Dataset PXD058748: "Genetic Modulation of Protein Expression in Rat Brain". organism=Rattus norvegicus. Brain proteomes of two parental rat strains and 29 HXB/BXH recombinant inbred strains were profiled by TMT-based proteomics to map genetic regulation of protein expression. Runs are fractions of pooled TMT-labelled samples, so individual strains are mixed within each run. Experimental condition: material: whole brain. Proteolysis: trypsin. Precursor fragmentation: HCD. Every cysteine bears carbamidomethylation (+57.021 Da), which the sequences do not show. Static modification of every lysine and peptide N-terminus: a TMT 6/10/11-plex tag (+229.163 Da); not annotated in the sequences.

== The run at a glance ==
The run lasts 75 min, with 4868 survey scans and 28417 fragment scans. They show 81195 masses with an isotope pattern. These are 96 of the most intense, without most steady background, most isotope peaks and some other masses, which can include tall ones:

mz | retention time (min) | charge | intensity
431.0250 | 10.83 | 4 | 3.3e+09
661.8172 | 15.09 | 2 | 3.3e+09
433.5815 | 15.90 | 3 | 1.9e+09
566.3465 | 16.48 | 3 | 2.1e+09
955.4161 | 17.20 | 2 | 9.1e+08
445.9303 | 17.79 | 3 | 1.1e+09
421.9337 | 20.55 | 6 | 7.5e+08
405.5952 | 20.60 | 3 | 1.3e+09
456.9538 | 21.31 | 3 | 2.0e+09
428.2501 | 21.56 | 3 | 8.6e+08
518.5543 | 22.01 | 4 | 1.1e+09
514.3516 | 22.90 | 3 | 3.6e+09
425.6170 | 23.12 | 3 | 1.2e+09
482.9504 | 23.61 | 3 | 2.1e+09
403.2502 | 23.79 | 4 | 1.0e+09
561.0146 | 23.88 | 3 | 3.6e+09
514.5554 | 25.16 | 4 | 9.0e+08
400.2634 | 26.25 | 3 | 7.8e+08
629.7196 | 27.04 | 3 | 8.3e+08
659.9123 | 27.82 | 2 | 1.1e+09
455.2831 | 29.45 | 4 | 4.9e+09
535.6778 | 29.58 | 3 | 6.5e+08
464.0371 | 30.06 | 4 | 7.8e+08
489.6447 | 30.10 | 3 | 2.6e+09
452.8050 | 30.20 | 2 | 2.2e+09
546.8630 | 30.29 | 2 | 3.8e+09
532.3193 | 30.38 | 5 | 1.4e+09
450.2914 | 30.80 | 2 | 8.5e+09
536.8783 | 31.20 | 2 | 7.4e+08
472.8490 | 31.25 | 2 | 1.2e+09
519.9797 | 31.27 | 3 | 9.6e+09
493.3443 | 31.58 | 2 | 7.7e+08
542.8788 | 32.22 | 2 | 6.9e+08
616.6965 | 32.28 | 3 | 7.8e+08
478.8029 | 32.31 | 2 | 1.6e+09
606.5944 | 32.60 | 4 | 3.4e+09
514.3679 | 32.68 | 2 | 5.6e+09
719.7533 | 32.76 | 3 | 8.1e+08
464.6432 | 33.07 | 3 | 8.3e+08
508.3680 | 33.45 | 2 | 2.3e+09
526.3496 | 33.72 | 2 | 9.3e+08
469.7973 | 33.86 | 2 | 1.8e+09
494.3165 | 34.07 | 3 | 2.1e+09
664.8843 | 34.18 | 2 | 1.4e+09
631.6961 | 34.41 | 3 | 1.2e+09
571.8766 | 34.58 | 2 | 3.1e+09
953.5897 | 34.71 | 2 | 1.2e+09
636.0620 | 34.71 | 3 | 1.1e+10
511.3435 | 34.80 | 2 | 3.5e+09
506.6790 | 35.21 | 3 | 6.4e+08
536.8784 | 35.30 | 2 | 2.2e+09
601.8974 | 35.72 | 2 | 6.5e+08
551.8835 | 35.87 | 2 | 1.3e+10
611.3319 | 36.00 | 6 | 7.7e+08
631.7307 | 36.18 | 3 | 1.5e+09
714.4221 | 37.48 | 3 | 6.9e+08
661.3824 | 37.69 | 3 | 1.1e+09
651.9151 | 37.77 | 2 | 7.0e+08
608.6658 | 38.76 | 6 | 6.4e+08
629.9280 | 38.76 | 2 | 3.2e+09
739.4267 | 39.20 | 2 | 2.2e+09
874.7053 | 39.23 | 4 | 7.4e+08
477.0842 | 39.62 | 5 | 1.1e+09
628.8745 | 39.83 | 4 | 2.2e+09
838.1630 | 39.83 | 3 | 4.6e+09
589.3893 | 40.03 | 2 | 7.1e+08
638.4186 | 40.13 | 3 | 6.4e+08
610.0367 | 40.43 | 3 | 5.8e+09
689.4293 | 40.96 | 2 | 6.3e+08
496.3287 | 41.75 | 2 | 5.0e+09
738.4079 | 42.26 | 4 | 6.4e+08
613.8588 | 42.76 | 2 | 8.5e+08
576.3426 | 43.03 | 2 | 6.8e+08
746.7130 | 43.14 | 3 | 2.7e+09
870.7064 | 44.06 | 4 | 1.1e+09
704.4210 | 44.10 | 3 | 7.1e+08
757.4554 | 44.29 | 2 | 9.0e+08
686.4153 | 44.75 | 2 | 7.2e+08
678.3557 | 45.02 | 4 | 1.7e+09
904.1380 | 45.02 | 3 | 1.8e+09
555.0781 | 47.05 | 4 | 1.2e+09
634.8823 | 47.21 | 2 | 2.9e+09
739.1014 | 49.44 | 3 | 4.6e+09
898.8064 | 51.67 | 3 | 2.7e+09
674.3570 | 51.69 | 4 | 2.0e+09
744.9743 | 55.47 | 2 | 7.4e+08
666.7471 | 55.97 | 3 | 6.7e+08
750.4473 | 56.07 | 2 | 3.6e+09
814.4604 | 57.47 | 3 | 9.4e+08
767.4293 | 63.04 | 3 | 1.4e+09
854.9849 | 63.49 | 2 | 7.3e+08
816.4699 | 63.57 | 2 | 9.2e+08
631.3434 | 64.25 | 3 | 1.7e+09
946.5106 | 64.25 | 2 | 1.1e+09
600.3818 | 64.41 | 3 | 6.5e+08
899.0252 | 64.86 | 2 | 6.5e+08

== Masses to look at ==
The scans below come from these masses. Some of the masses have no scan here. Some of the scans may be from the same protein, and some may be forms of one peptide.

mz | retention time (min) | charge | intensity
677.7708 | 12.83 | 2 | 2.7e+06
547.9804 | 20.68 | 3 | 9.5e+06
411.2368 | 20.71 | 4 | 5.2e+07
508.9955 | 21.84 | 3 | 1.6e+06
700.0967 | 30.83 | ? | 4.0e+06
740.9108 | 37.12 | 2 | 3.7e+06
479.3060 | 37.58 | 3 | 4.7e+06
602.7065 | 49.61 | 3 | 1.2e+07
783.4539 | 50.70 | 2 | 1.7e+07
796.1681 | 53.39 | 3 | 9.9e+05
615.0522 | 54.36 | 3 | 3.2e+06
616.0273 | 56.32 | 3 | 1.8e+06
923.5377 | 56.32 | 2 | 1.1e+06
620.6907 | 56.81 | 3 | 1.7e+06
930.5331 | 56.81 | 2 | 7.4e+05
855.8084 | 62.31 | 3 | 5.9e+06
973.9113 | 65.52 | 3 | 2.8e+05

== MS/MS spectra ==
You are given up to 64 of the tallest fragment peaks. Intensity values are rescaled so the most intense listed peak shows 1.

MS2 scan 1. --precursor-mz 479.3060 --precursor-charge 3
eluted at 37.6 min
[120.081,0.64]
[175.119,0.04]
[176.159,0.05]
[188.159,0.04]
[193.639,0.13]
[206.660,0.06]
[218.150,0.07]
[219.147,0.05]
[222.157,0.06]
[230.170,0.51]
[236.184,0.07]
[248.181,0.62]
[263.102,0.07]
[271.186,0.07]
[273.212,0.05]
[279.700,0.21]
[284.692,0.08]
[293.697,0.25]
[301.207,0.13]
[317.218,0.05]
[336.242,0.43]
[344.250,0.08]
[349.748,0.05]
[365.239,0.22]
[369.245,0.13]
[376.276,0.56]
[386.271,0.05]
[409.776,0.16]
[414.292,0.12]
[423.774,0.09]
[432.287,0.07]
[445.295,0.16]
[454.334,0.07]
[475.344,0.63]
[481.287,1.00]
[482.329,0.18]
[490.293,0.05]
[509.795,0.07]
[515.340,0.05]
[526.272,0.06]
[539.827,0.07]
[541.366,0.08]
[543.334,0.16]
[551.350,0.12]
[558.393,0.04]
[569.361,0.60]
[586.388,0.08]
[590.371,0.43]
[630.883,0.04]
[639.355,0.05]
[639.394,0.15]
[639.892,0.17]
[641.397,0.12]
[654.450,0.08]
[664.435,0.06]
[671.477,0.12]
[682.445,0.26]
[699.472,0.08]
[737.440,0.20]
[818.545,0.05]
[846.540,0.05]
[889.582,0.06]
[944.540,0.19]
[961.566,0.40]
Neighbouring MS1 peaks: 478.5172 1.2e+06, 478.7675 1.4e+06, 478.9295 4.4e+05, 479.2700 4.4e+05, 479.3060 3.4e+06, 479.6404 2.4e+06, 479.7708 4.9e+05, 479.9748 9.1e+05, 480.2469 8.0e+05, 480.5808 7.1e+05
Call: RLSIFDVK [0.99]
Interpreted peaks:
* 120.081 = imm F
* 193.639 = b1++
* 230.170 = whole tag
* 263.102 = FD internal
* 284.692 = b3-H2O++
* 293.697 = b3++
* 376.276 = y1+
* 386.271 = b1+
* 423.774 = b5++
* 475.344 = y2+
* 481.287 = b6++
* 482.329 = b2-NH3+
* 558.393 = a3+
* 569.361 = b3-NH3+
* 586.388 = b3+
* 590.371 = y3+
* 671.477 = a4+
* 682.445 = b4-NH3+
* 699.472 = b4+
* 737.440 = y4+
* 818.545 = a5+
* 846.540 = b5+
* 944.540 = b6-NH3+
* 961.566 = b6+

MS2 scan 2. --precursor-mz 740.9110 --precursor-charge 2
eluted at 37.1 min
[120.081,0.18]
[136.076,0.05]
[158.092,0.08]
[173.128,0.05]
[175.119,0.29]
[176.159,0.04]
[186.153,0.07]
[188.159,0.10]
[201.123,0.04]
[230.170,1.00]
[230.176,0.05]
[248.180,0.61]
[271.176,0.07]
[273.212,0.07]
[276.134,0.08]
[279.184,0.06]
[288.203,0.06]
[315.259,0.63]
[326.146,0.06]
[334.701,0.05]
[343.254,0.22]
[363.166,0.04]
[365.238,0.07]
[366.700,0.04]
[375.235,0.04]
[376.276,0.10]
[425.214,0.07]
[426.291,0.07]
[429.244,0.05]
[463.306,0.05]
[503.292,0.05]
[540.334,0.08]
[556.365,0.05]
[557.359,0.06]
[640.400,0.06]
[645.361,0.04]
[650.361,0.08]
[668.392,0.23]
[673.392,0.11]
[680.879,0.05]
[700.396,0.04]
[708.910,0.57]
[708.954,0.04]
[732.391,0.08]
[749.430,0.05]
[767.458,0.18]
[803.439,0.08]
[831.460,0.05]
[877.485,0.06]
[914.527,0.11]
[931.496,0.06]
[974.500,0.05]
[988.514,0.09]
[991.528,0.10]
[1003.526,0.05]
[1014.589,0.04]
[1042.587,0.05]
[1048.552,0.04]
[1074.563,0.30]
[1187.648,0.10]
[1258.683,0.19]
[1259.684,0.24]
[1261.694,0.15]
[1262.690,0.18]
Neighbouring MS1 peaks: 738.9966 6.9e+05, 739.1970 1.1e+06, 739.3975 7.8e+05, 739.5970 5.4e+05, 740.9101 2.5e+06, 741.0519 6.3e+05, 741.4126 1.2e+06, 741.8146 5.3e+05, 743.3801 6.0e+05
Call: IM[Oxidation]NQVFQSLR [0.99]
Interpreted peaks:
* 120.081 = imm F
* 158.092 = y1-NH3+
* 175.119 = y1+
* 230.170 = whole tag
* 271.176 = y2-NH3+
* 288.203 = y2+
* 315.259 = a1+
* 343.254 = b1+
* 363.166 = FQS internal
* 375.235 = y3+
* 426.291 = b2-CH4SO+
* 503.292 = y4+
* 540.334 = b3-CH4SO+
* 650.361 = y5+
* 668.392 = b4-CH4SO+
* 708.910 = prec-CH4SO++
* 732.391 = b4+
* 749.430 = y6+
* 767.458 = b5-CH4SO+
* 831.460 = b5+
* 877.485 = y7+
* 914.527 = b6-CH4SO+
* 974.500 = y8-NH3+
* 991.528 = y8+
* 1042.587 = b7-CH4SO+
* 1074.563 = y9-CH4SO+

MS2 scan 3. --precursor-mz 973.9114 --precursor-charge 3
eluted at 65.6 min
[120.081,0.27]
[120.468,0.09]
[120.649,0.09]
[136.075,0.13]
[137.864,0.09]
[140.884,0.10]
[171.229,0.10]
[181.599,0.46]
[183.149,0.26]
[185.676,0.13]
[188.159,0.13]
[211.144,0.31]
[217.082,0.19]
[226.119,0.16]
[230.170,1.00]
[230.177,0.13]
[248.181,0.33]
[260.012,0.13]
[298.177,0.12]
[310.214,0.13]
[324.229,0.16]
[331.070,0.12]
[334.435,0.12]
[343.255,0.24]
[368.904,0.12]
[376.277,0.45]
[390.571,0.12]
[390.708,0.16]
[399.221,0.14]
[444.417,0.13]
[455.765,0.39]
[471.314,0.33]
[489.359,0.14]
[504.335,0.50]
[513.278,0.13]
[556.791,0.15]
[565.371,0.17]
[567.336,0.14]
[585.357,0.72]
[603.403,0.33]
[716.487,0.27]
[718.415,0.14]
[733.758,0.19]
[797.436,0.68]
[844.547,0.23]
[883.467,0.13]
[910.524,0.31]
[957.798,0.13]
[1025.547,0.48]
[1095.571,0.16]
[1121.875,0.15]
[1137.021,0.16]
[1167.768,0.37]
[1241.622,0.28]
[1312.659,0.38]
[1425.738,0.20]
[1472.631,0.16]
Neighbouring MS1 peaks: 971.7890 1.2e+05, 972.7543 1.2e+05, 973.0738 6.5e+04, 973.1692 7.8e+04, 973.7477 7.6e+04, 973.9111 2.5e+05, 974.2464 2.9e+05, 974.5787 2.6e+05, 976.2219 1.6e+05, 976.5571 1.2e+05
Call: LQNPDLDSEALLTLPLLQLVQK [0.99]
Interpreted peaks:
* 183.149 = LP-CO internal
* 211.144 = LP internal
* 217.082 = SE internal
* 230.170 = whole tag
* 324.229 = LPL internal
* 343.255 = b1+
* 376.277 = y1+
* 471.314 = b2+
* 504.335 = y2+
* 565.371 = PLLQL internal
* 585.357 = b3+
* 603.403 = y3+
* 716.487 = y4+
* 797.436 = b5+
* 844.547 = y5+
* 910.524 = b6+
* 1025.547 = b7+
* 1167.768 = y8+
* 1241.622 = b9+
* 1312.659 = b10+
* 1425.738 = b11+

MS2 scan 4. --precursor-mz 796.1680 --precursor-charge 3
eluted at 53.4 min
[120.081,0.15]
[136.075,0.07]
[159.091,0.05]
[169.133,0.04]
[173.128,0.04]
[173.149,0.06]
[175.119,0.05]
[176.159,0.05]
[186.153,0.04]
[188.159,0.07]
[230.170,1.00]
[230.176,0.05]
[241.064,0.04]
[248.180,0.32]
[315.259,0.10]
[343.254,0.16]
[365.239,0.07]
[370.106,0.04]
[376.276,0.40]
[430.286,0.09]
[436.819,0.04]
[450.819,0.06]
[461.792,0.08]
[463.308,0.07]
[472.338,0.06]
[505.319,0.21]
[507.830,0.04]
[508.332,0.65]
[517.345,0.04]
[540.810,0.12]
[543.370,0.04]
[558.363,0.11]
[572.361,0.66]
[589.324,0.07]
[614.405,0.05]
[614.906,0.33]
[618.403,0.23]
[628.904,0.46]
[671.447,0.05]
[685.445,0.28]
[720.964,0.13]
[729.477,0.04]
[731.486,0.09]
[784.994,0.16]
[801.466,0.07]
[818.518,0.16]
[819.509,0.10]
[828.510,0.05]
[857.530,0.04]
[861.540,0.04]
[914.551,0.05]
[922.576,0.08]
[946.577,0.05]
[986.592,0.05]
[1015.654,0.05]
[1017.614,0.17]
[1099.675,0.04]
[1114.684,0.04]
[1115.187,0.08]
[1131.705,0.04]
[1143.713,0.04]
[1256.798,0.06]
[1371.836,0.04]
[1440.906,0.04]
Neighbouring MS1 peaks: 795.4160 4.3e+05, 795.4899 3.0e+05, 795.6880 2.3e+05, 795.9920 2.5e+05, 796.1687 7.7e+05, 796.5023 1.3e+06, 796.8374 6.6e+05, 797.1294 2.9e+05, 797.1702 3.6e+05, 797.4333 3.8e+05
Call: LSLKDQLIAQSLLEK [0.99]
Interpreted peaks:
* 230.170 = whole tag
* 315.259 = a1+
* 343.254 = b1+
* 376.276 = y1+
* 430.286 = b2+
* 450.819 = b4++
* 505.319 = y2+
* 508.332 = b5++
* 543.370 = b3+
* 572.361 = b6++
* 618.403 = y3+
* 628.904 = b7++
* 685.445 = b8++
* 720.964 = b9++
* 731.486 = y4+
* 784.994 = b10++
* 818.518 = y5+
* 819.509 = b11-H2O++
* 828.510 = b11++
* 946.577 = y6+
* 1015.654 = b5+
* 1017.614 = y7+
* 1143.713 = b6+
* 1256.798 = b7+
* 1371.836 = y10+

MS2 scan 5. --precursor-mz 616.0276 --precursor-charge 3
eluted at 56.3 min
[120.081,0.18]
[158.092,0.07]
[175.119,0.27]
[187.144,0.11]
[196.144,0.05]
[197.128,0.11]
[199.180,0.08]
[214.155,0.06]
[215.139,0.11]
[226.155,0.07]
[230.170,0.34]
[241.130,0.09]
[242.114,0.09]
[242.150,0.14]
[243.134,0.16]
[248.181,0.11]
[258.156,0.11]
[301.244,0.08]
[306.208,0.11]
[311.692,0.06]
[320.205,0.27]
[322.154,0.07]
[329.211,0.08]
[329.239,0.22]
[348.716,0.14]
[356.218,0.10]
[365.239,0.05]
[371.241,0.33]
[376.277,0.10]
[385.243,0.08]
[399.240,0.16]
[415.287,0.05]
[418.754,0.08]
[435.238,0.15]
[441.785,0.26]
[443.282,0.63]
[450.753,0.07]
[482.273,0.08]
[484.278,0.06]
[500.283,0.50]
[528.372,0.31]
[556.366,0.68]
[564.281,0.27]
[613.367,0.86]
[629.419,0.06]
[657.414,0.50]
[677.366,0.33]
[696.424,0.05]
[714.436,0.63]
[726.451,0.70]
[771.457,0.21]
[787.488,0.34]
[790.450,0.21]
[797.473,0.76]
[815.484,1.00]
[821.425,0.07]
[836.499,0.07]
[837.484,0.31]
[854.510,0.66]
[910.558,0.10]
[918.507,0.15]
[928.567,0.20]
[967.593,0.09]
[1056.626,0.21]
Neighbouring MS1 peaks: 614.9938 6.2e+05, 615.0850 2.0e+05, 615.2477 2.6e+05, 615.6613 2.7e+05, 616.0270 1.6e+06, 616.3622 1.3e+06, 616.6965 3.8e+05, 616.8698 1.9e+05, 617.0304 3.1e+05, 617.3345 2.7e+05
Call: VNLTGTIQLLEIM[Oxidation]R [0.99]
Interpreted peaks:
* 158.092 = y1-NH3+
* 175.119 = y1+
* 187.144 = LT-CO internal
* 197.128 = LT-H2O internal
* 214.155 = IQ-CO internal
* 215.139 = LT internal
* 230.170 = whole tag
* 242.150 = IQ internal
* 243.134 = LE internal
* 258.156 = y2-CH4SO+
* 301.244 = a1+
* 322.154 = y2+
* 329.239 = b1+
* 356.218 = LLE internal
* 371.241 = y3-CH4SO+
* 415.287 = a2+
* 435.238 = y3+
* 443.282 = b2+
* 450.753 = y7-H2O++
* 484.278 = QLLE internal
* 500.283 = y4-CH4SO+
* 528.372 = a3+
* 556.366 = b3+
* 564.281 = y4+
* 613.367 = y5-CH4SO+
* 629.419 = a4+
* 657.414 = b4+
* 677.366 = y5+
* 696.424 = b5-H2O+
* 714.436 = b5+
* 726.451 = y6-CH4SO+
* 787.488 = a6+
* 790.450 = y6+
* 797.473 = b6-H2O+
* 815.484 = b6+
* 854.510 = y7-CH4SO+
* 910.558 = b7-H2O+
* 918.507 = y7+
* 928.567 = b7+
* 967.593 = y8-CH4SO+
* 1056.626 = b8+

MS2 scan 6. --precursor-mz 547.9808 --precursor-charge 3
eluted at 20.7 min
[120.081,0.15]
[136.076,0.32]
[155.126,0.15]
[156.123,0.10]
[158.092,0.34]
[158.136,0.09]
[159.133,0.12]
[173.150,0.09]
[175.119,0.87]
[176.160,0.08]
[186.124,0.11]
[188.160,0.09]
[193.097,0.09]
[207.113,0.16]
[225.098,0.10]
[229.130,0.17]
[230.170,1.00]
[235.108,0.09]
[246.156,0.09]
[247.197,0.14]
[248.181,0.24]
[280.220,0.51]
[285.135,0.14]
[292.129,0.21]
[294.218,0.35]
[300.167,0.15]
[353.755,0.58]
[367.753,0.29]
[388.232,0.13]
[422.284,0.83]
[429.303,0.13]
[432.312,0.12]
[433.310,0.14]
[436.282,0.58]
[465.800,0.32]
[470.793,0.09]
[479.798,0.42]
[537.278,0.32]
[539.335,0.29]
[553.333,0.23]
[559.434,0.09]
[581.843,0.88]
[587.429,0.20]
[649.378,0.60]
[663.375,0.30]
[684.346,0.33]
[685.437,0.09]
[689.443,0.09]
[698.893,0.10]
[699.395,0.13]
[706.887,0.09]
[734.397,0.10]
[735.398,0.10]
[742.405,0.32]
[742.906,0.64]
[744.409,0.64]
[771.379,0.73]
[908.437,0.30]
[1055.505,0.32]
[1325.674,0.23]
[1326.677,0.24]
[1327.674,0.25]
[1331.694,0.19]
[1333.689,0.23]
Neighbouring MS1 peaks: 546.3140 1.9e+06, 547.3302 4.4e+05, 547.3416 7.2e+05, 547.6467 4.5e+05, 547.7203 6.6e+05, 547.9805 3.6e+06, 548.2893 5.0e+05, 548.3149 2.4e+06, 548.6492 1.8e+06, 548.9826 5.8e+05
Call: KFHSFGYAAR [0.99]
Interpreted peaks:
* 120.081 = imm F
* 136.076 = imm Y
* 158.092 = y1-NH3+
* 175.119 = y1+
* 207.113 = SF-CO internal
* 225.098 = HS internal
* 229.130 = y2-NH3+
* 230.170 = whole tag
* 235.108 = SF internal
* 246.156 = y2+
* 285.135 = FH internal
* 292.129 = SFG internal
* 294.218 = b1++
* 300.167 = y3-NH3+
* 367.753 = b2++
* 436.282 = b3++
* 470.793 = b4-H2O++
* 479.798 = b4++
* 537.278 = y5+
* 553.333 = b5++
* 559.434 = a1+
* 581.843 = b6++
* 587.429 = b1+
* 663.375 = b7++
* 684.346 = y6+
* 698.893 = b8++
* 699.395 = b8++ 13C
* 771.379 = y7+
* 908.437 = y8+
* 1055.505 = y9+

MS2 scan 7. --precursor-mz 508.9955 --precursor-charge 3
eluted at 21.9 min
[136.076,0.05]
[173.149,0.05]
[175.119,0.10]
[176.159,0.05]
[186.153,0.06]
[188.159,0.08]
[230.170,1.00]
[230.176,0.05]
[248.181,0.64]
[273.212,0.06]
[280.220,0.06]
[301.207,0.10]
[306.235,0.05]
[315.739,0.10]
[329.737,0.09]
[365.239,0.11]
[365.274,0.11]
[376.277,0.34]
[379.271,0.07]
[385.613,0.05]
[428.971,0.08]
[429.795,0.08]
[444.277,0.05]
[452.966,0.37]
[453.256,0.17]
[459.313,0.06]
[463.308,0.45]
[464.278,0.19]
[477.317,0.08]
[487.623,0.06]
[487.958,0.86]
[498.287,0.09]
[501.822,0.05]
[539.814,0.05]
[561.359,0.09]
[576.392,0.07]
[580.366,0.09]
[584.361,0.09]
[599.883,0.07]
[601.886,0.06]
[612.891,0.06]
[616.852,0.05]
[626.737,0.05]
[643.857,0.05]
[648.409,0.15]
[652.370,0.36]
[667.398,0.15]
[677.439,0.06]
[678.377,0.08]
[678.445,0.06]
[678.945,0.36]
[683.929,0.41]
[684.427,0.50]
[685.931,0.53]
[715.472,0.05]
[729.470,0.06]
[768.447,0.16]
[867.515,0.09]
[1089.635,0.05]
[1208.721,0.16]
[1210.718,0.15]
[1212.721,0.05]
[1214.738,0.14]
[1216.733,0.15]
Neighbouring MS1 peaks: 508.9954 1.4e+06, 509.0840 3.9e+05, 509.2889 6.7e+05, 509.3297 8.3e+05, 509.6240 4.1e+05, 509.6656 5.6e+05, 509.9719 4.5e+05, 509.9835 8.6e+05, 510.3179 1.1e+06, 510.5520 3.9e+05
Call: AKVTSGFK [0.90]
Interpreted peaks:
* 230.170 = whole tag
* 273.212 = a1+
* 301.207 = b1+
* 329.737 = b2++
* 376.277 = y1+
* 379.271 = b3++
* 429.795 = b4++
* 501.822 = b6++
* 580.366 = y3+
* 612.891 = y7++
* 667.398 = y4+
* 768.447 = y5+
* 867.515 = y6+

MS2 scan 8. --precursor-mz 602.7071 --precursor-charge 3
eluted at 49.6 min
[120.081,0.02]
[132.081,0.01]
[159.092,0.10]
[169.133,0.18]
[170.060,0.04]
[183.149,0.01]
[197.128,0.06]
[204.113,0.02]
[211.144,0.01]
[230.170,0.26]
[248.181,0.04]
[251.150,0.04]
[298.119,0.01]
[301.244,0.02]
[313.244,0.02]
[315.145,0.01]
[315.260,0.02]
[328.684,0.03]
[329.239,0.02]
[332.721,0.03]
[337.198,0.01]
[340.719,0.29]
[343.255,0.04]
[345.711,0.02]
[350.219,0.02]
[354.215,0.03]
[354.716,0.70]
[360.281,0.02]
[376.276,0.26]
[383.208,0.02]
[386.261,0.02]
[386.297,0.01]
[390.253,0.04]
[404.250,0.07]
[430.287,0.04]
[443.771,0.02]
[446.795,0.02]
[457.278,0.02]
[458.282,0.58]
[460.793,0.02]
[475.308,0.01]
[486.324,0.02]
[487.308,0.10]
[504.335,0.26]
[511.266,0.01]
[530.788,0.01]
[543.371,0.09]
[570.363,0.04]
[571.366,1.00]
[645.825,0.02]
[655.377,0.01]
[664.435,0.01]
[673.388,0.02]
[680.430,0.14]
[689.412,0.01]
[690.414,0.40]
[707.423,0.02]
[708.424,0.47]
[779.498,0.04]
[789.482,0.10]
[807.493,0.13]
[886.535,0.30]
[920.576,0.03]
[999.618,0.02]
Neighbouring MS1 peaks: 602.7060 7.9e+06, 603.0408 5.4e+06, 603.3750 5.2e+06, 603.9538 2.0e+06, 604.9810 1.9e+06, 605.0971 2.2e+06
Call: LDLHVIPVWQK [0.99]
Interpreted peaks:
* 159.092 = imm W
* 169.133 = PV-CO internal
* 183.149 = IP-CO internal
* 197.128 = PV internal
* 211.144 = IP internal
* 230.170 = whole tag
* 251.150 = LH internal
* 315.145 = WQ internal
* 315.260 = a1+
* 337.198 = y3-NH3++
* 343.255 = b1+
* 345.711 = y3++
* 350.219 = LHV internal
* 354.716 = b4++
* 376.276 = y1+
* 383.208 = PVW internal
* 404.250 = b5++
* 430.287 = a2+
* 443.771 = y5++
* 458.282 = b2+
* 460.793 = b6++
* 486.324 = y2-H2O+
* 487.308 = y2-NH3+
* 504.335 = y2+
* 511.266 = PVWQ internal
* 543.371 = a3+
* 571.366 = b3+
* 673.388 = y3-NH3+
* 680.430 = a4+
* 690.414 = y3+
* 708.424 = b4+
* 779.498 = a5+
* 789.482 = y4+
* 807.493 = b5+
* 886.535 = y5+
* 920.576 = b6+
* 999.618 = y6+

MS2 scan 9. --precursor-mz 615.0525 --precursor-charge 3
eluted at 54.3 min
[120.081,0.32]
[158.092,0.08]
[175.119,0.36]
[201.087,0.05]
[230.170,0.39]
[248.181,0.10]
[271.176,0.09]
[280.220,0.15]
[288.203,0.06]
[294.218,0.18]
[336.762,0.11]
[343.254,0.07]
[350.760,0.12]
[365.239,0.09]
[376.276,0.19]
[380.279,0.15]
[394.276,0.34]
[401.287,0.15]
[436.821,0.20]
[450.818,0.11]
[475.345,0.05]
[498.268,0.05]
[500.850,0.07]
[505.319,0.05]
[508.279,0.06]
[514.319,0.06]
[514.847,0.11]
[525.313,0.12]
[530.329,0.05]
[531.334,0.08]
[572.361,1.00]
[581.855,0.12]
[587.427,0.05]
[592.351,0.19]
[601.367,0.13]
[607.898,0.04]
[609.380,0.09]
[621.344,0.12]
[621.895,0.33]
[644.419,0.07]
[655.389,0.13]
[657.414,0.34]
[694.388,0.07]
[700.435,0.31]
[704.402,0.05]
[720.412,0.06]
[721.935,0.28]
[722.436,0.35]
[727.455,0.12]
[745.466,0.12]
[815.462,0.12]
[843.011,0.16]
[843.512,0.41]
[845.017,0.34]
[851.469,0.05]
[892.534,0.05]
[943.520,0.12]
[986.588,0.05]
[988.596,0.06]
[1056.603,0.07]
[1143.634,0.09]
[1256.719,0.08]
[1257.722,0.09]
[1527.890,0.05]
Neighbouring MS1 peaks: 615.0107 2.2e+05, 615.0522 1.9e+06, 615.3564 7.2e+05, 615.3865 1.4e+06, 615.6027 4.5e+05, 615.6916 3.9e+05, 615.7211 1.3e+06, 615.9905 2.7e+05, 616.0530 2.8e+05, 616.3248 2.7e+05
Call: KLSLQDVAELLR [0.99]
Interpreted peaks:
* 158.092 = y1-NH3+
* 175.119 = y1+
* 201.087 = AE internal
* 230.170 = whole tag
* 271.176 = y2-NH3+
* 288.203 = y2+
* 294.218 = b1++
* 350.760 = b2++
* 394.276 = b3++
* 401.287 = y3+
* 450.818 = b4++
* 514.847 = b5++
* 530.329 = y4+
* 572.361 = b6++
* 587.427 = b1+
* 601.367 = y5+
* 609.380 = prec-NH3+++
* 621.895 = b7++
* 657.414 = b8++
* 700.435 = y6+
* 721.935 = b9++
* 722.436 = b9++ 13C
* 815.462 = y7+
* 943.520 = y8+
* 1056.603 = y9+
* 1143.634 = y10+
* 1256.719 = y11+
* 1257.722 = y11+ 13C
Further peaks fit a co-eluting peptide: ISTLTFFNVSEK, charge 3, m/z 615.36; its peaks: y1+ 376.276, y2+ 505.319, b3+ 531.334, y3+ 592.351, b4+ 644.419, b5+ 745.466, b6+ 892.534

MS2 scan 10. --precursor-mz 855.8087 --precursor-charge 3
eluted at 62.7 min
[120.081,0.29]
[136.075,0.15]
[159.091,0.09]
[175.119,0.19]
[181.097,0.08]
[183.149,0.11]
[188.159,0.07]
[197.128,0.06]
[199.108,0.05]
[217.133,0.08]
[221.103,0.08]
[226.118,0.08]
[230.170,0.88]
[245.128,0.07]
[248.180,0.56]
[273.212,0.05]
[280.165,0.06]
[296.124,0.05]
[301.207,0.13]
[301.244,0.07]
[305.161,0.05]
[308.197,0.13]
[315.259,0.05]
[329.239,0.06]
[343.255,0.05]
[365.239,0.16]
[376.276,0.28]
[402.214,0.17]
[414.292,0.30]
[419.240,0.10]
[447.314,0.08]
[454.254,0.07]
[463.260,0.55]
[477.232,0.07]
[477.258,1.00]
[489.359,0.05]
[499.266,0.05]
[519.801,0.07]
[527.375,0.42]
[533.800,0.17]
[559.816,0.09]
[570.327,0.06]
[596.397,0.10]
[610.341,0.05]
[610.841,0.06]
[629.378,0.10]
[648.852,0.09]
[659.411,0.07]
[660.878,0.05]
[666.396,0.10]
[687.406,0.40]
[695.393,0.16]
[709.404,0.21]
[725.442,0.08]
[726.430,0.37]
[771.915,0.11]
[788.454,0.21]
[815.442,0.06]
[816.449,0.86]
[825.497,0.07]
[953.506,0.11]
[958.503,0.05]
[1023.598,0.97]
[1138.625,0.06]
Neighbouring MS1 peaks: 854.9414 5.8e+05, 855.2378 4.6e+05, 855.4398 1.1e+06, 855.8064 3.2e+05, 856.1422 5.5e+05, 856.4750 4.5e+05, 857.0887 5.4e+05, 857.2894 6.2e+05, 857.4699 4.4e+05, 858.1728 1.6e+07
Call: ALLCEHLFTLDPTVPPLPFR [0.99]
Interpreted peaks:
* 120.081 = imm F
* 175.119 = y1+
* 181.097 = PT-H2O internal
* 197.128 = VP internal
* 199.108 = PT internal
* 217.133 = PF-CO internal
* 230.170 = whole tag
* 245.128 = PF internal
* 273.212 = a1+
* 301.207 = b1+
* 305.161 = y2-NH3+
* 308.197 = PPL internal
* 402.214 = y3-NH3+
* 414.292 = b2+
* 419.240 = y3+
* 477.232 = FTLD internal
* 477.258 = b6++
* 499.266 = HLFT internal
* 527.375 = b3+
* 533.800 = b7++
* 629.378 = y5+
* 648.852 = b9-H2O++
* 659.411 = a4+
* 687.406 = b4+
* 709.404 = y6-NH3+
* 726.430 = y6+
* 771.915 = b11++
* 788.454 = a5+
* 816.449 = b5+
* 825.497 = y7+
* 953.506 = b6+
* 1023.598 = y9+
* 1138.625 = y10+

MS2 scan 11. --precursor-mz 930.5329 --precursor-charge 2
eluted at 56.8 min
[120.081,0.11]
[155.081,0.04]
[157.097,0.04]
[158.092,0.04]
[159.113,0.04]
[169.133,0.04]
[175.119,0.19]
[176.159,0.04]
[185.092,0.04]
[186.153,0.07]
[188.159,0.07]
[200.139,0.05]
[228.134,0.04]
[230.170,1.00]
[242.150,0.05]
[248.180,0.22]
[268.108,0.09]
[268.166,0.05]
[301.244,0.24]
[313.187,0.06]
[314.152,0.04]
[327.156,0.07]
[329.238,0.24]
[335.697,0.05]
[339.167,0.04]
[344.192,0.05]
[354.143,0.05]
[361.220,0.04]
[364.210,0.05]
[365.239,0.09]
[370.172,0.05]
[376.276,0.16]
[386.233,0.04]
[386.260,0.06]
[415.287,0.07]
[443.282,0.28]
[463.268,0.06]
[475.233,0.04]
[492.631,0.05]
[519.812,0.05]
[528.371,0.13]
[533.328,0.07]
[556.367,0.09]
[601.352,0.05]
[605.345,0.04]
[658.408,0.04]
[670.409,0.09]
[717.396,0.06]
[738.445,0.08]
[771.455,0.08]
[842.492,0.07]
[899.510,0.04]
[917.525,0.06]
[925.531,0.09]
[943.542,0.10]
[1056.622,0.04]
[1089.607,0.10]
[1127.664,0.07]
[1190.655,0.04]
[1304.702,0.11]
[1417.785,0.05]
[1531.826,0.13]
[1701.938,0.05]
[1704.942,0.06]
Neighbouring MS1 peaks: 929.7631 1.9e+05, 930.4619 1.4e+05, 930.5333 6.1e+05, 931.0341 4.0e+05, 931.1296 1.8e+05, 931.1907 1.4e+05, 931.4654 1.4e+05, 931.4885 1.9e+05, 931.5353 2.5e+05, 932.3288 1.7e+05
Call: VNINTATLAQLMSVR [0.99]
Interpreted peaks:
* 158.092 = y1-NH3+
* 175.119 = y1+
* 200.139 = NI-CO internal
* 228.134 = NI internal
* 230.170 = whole tag
* 242.150 = QL internal
* 301.244 = a1+
* 313.187 = LAQ internal
* 329.238 = b1+
* 344.192 = y3-NH3+
* 361.220 = y3+
* 415.287 = a2+
* 443.282 = b2+
* 475.233 = y4-NH3+
* 528.371 = a3+
* 556.367 = b3+
* 605.345 = y5+
* 670.409 = b4+
* 771.455 = b5+
* 842.492 = b6+
* 899.510 = y8-H2O+
* 917.525 = y8+
* 925.531 = b7-H2O+
* 943.542 = b7+
* 1056.622 = b8+
* 1089.607 = y10+
* 1127.664 = b9+
* 1190.655 = y11+
* 1304.702 = y12+
* 1417.785 = y13+
* 1531.826 = y14+

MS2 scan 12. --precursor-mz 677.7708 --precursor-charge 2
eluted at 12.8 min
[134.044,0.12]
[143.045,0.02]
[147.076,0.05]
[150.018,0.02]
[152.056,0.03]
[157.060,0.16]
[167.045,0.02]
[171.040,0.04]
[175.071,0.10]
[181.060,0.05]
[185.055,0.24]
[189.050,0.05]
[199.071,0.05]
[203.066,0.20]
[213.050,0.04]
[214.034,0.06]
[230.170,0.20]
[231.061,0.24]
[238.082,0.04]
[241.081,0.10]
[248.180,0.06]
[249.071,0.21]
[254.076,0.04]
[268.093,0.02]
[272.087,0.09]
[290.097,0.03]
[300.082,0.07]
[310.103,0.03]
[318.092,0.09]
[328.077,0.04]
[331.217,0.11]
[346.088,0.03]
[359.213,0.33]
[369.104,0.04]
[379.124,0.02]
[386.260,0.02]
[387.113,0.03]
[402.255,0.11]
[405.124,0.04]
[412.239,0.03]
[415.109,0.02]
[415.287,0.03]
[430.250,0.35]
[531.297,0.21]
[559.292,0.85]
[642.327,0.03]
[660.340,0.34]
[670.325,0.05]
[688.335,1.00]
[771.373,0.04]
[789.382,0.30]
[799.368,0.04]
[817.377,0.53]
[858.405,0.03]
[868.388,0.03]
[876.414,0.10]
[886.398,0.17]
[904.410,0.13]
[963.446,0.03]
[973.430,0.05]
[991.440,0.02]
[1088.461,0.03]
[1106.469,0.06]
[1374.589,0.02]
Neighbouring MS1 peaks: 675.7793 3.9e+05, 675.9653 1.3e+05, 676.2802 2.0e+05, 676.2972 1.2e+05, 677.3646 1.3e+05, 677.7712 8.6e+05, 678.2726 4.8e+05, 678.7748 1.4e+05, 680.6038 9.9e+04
Call: EAEEESSDDD [0.99]
Interpreted peaks:
* 134.044 = y1+
* 147.076 = SS-CO internal
* 157.060 = SS-H2O internal
* 175.071 = SS internal
* 185.055 = SD-H2O internal
* 203.066 = SD internal
* 230.170 = whole tag
* 231.061 = y2-H2O+
* 249.071 = y2+
* 272.087 = SSD-H2O internal
* 290.097 = SSD internal
* 300.082 = SDD-H2O internal
* 318.092 = SDD internal
* 331.217 = a1+
* 346.088 = y3-H2O+
* 359.213 = b1+
* 402.255 = a2+
* 405.124 = SSDD internal
* 412.239 = b2-H2O+
* 430.250 = b2+
* 531.297 = a3+
* 559.292 = b3+
* 660.340 = a4+
* 670.325 = b4-H2O+
* 688.335 = b4+
* 789.382 = a5+
* 799.368 = b5-H2O+
* 817.377 = b5+
* 876.414 = a6+
* 886.398 = b6-H2O+
* 904.410 = b6+
* 963.446 = a7+
* 973.430 = b7-H2O+
* 991.440 = b7+
* 1088.461 = b8-H2O+
* 1106.469 = b8+

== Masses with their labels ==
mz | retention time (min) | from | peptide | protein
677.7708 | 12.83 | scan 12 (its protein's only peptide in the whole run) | EAEEESSDDD | Eif2b5 (rests on one peptide)
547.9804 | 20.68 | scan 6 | KFHSFGYAAR | Hspa12a
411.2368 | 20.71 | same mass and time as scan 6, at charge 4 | KFHSFGYAAR | Hspa12a
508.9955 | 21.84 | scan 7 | AKVTSGFK | Cntnap2
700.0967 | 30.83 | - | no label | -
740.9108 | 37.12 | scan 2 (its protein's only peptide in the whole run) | IM[Oxidation]NQVFQSLR | Fkbp15 (rests on one peptide)
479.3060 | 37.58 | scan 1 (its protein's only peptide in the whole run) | RLSIFDVK | Mrps31 (rests on one peptide)
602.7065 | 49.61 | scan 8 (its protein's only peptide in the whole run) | LDLHVIPVWQK | Pcsk1 (rests on one peptide)
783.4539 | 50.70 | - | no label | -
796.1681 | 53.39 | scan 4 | LSLKDQLIAQSLLEK | Arhgef18
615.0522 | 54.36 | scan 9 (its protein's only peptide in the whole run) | KLSLQDVAELLR | Sirt3 (rests on one peptide)
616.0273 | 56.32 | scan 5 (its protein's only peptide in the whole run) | VNLTGTIQLLEIM[Oxidation]R | Gale (rests on one peptide)
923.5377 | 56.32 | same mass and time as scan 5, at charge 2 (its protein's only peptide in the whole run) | VNLTGTIQLLEIM[Oxidation]R | Gale (rests on one peptide)
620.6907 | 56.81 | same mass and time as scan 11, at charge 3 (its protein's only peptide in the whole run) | VNINTATLAQLMSVR | Eepd1 (rests on one peptide)
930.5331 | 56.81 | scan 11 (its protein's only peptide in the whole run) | VNINTATLAQLMSVR | Eepd1 (rests on one peptide)
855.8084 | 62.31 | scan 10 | ALLCEHLFTLDPTVPPLPFR | Faah
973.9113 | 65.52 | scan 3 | LQNPDLDSEALLTLPLLQLVQK | Faah

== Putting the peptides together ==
- Scans 3 and 10: 2 peptides of Fatty-acid amide hydrolase 1 (Faah, P97612). These scans cover residues 64-85 and 296-315 of its 579 residues.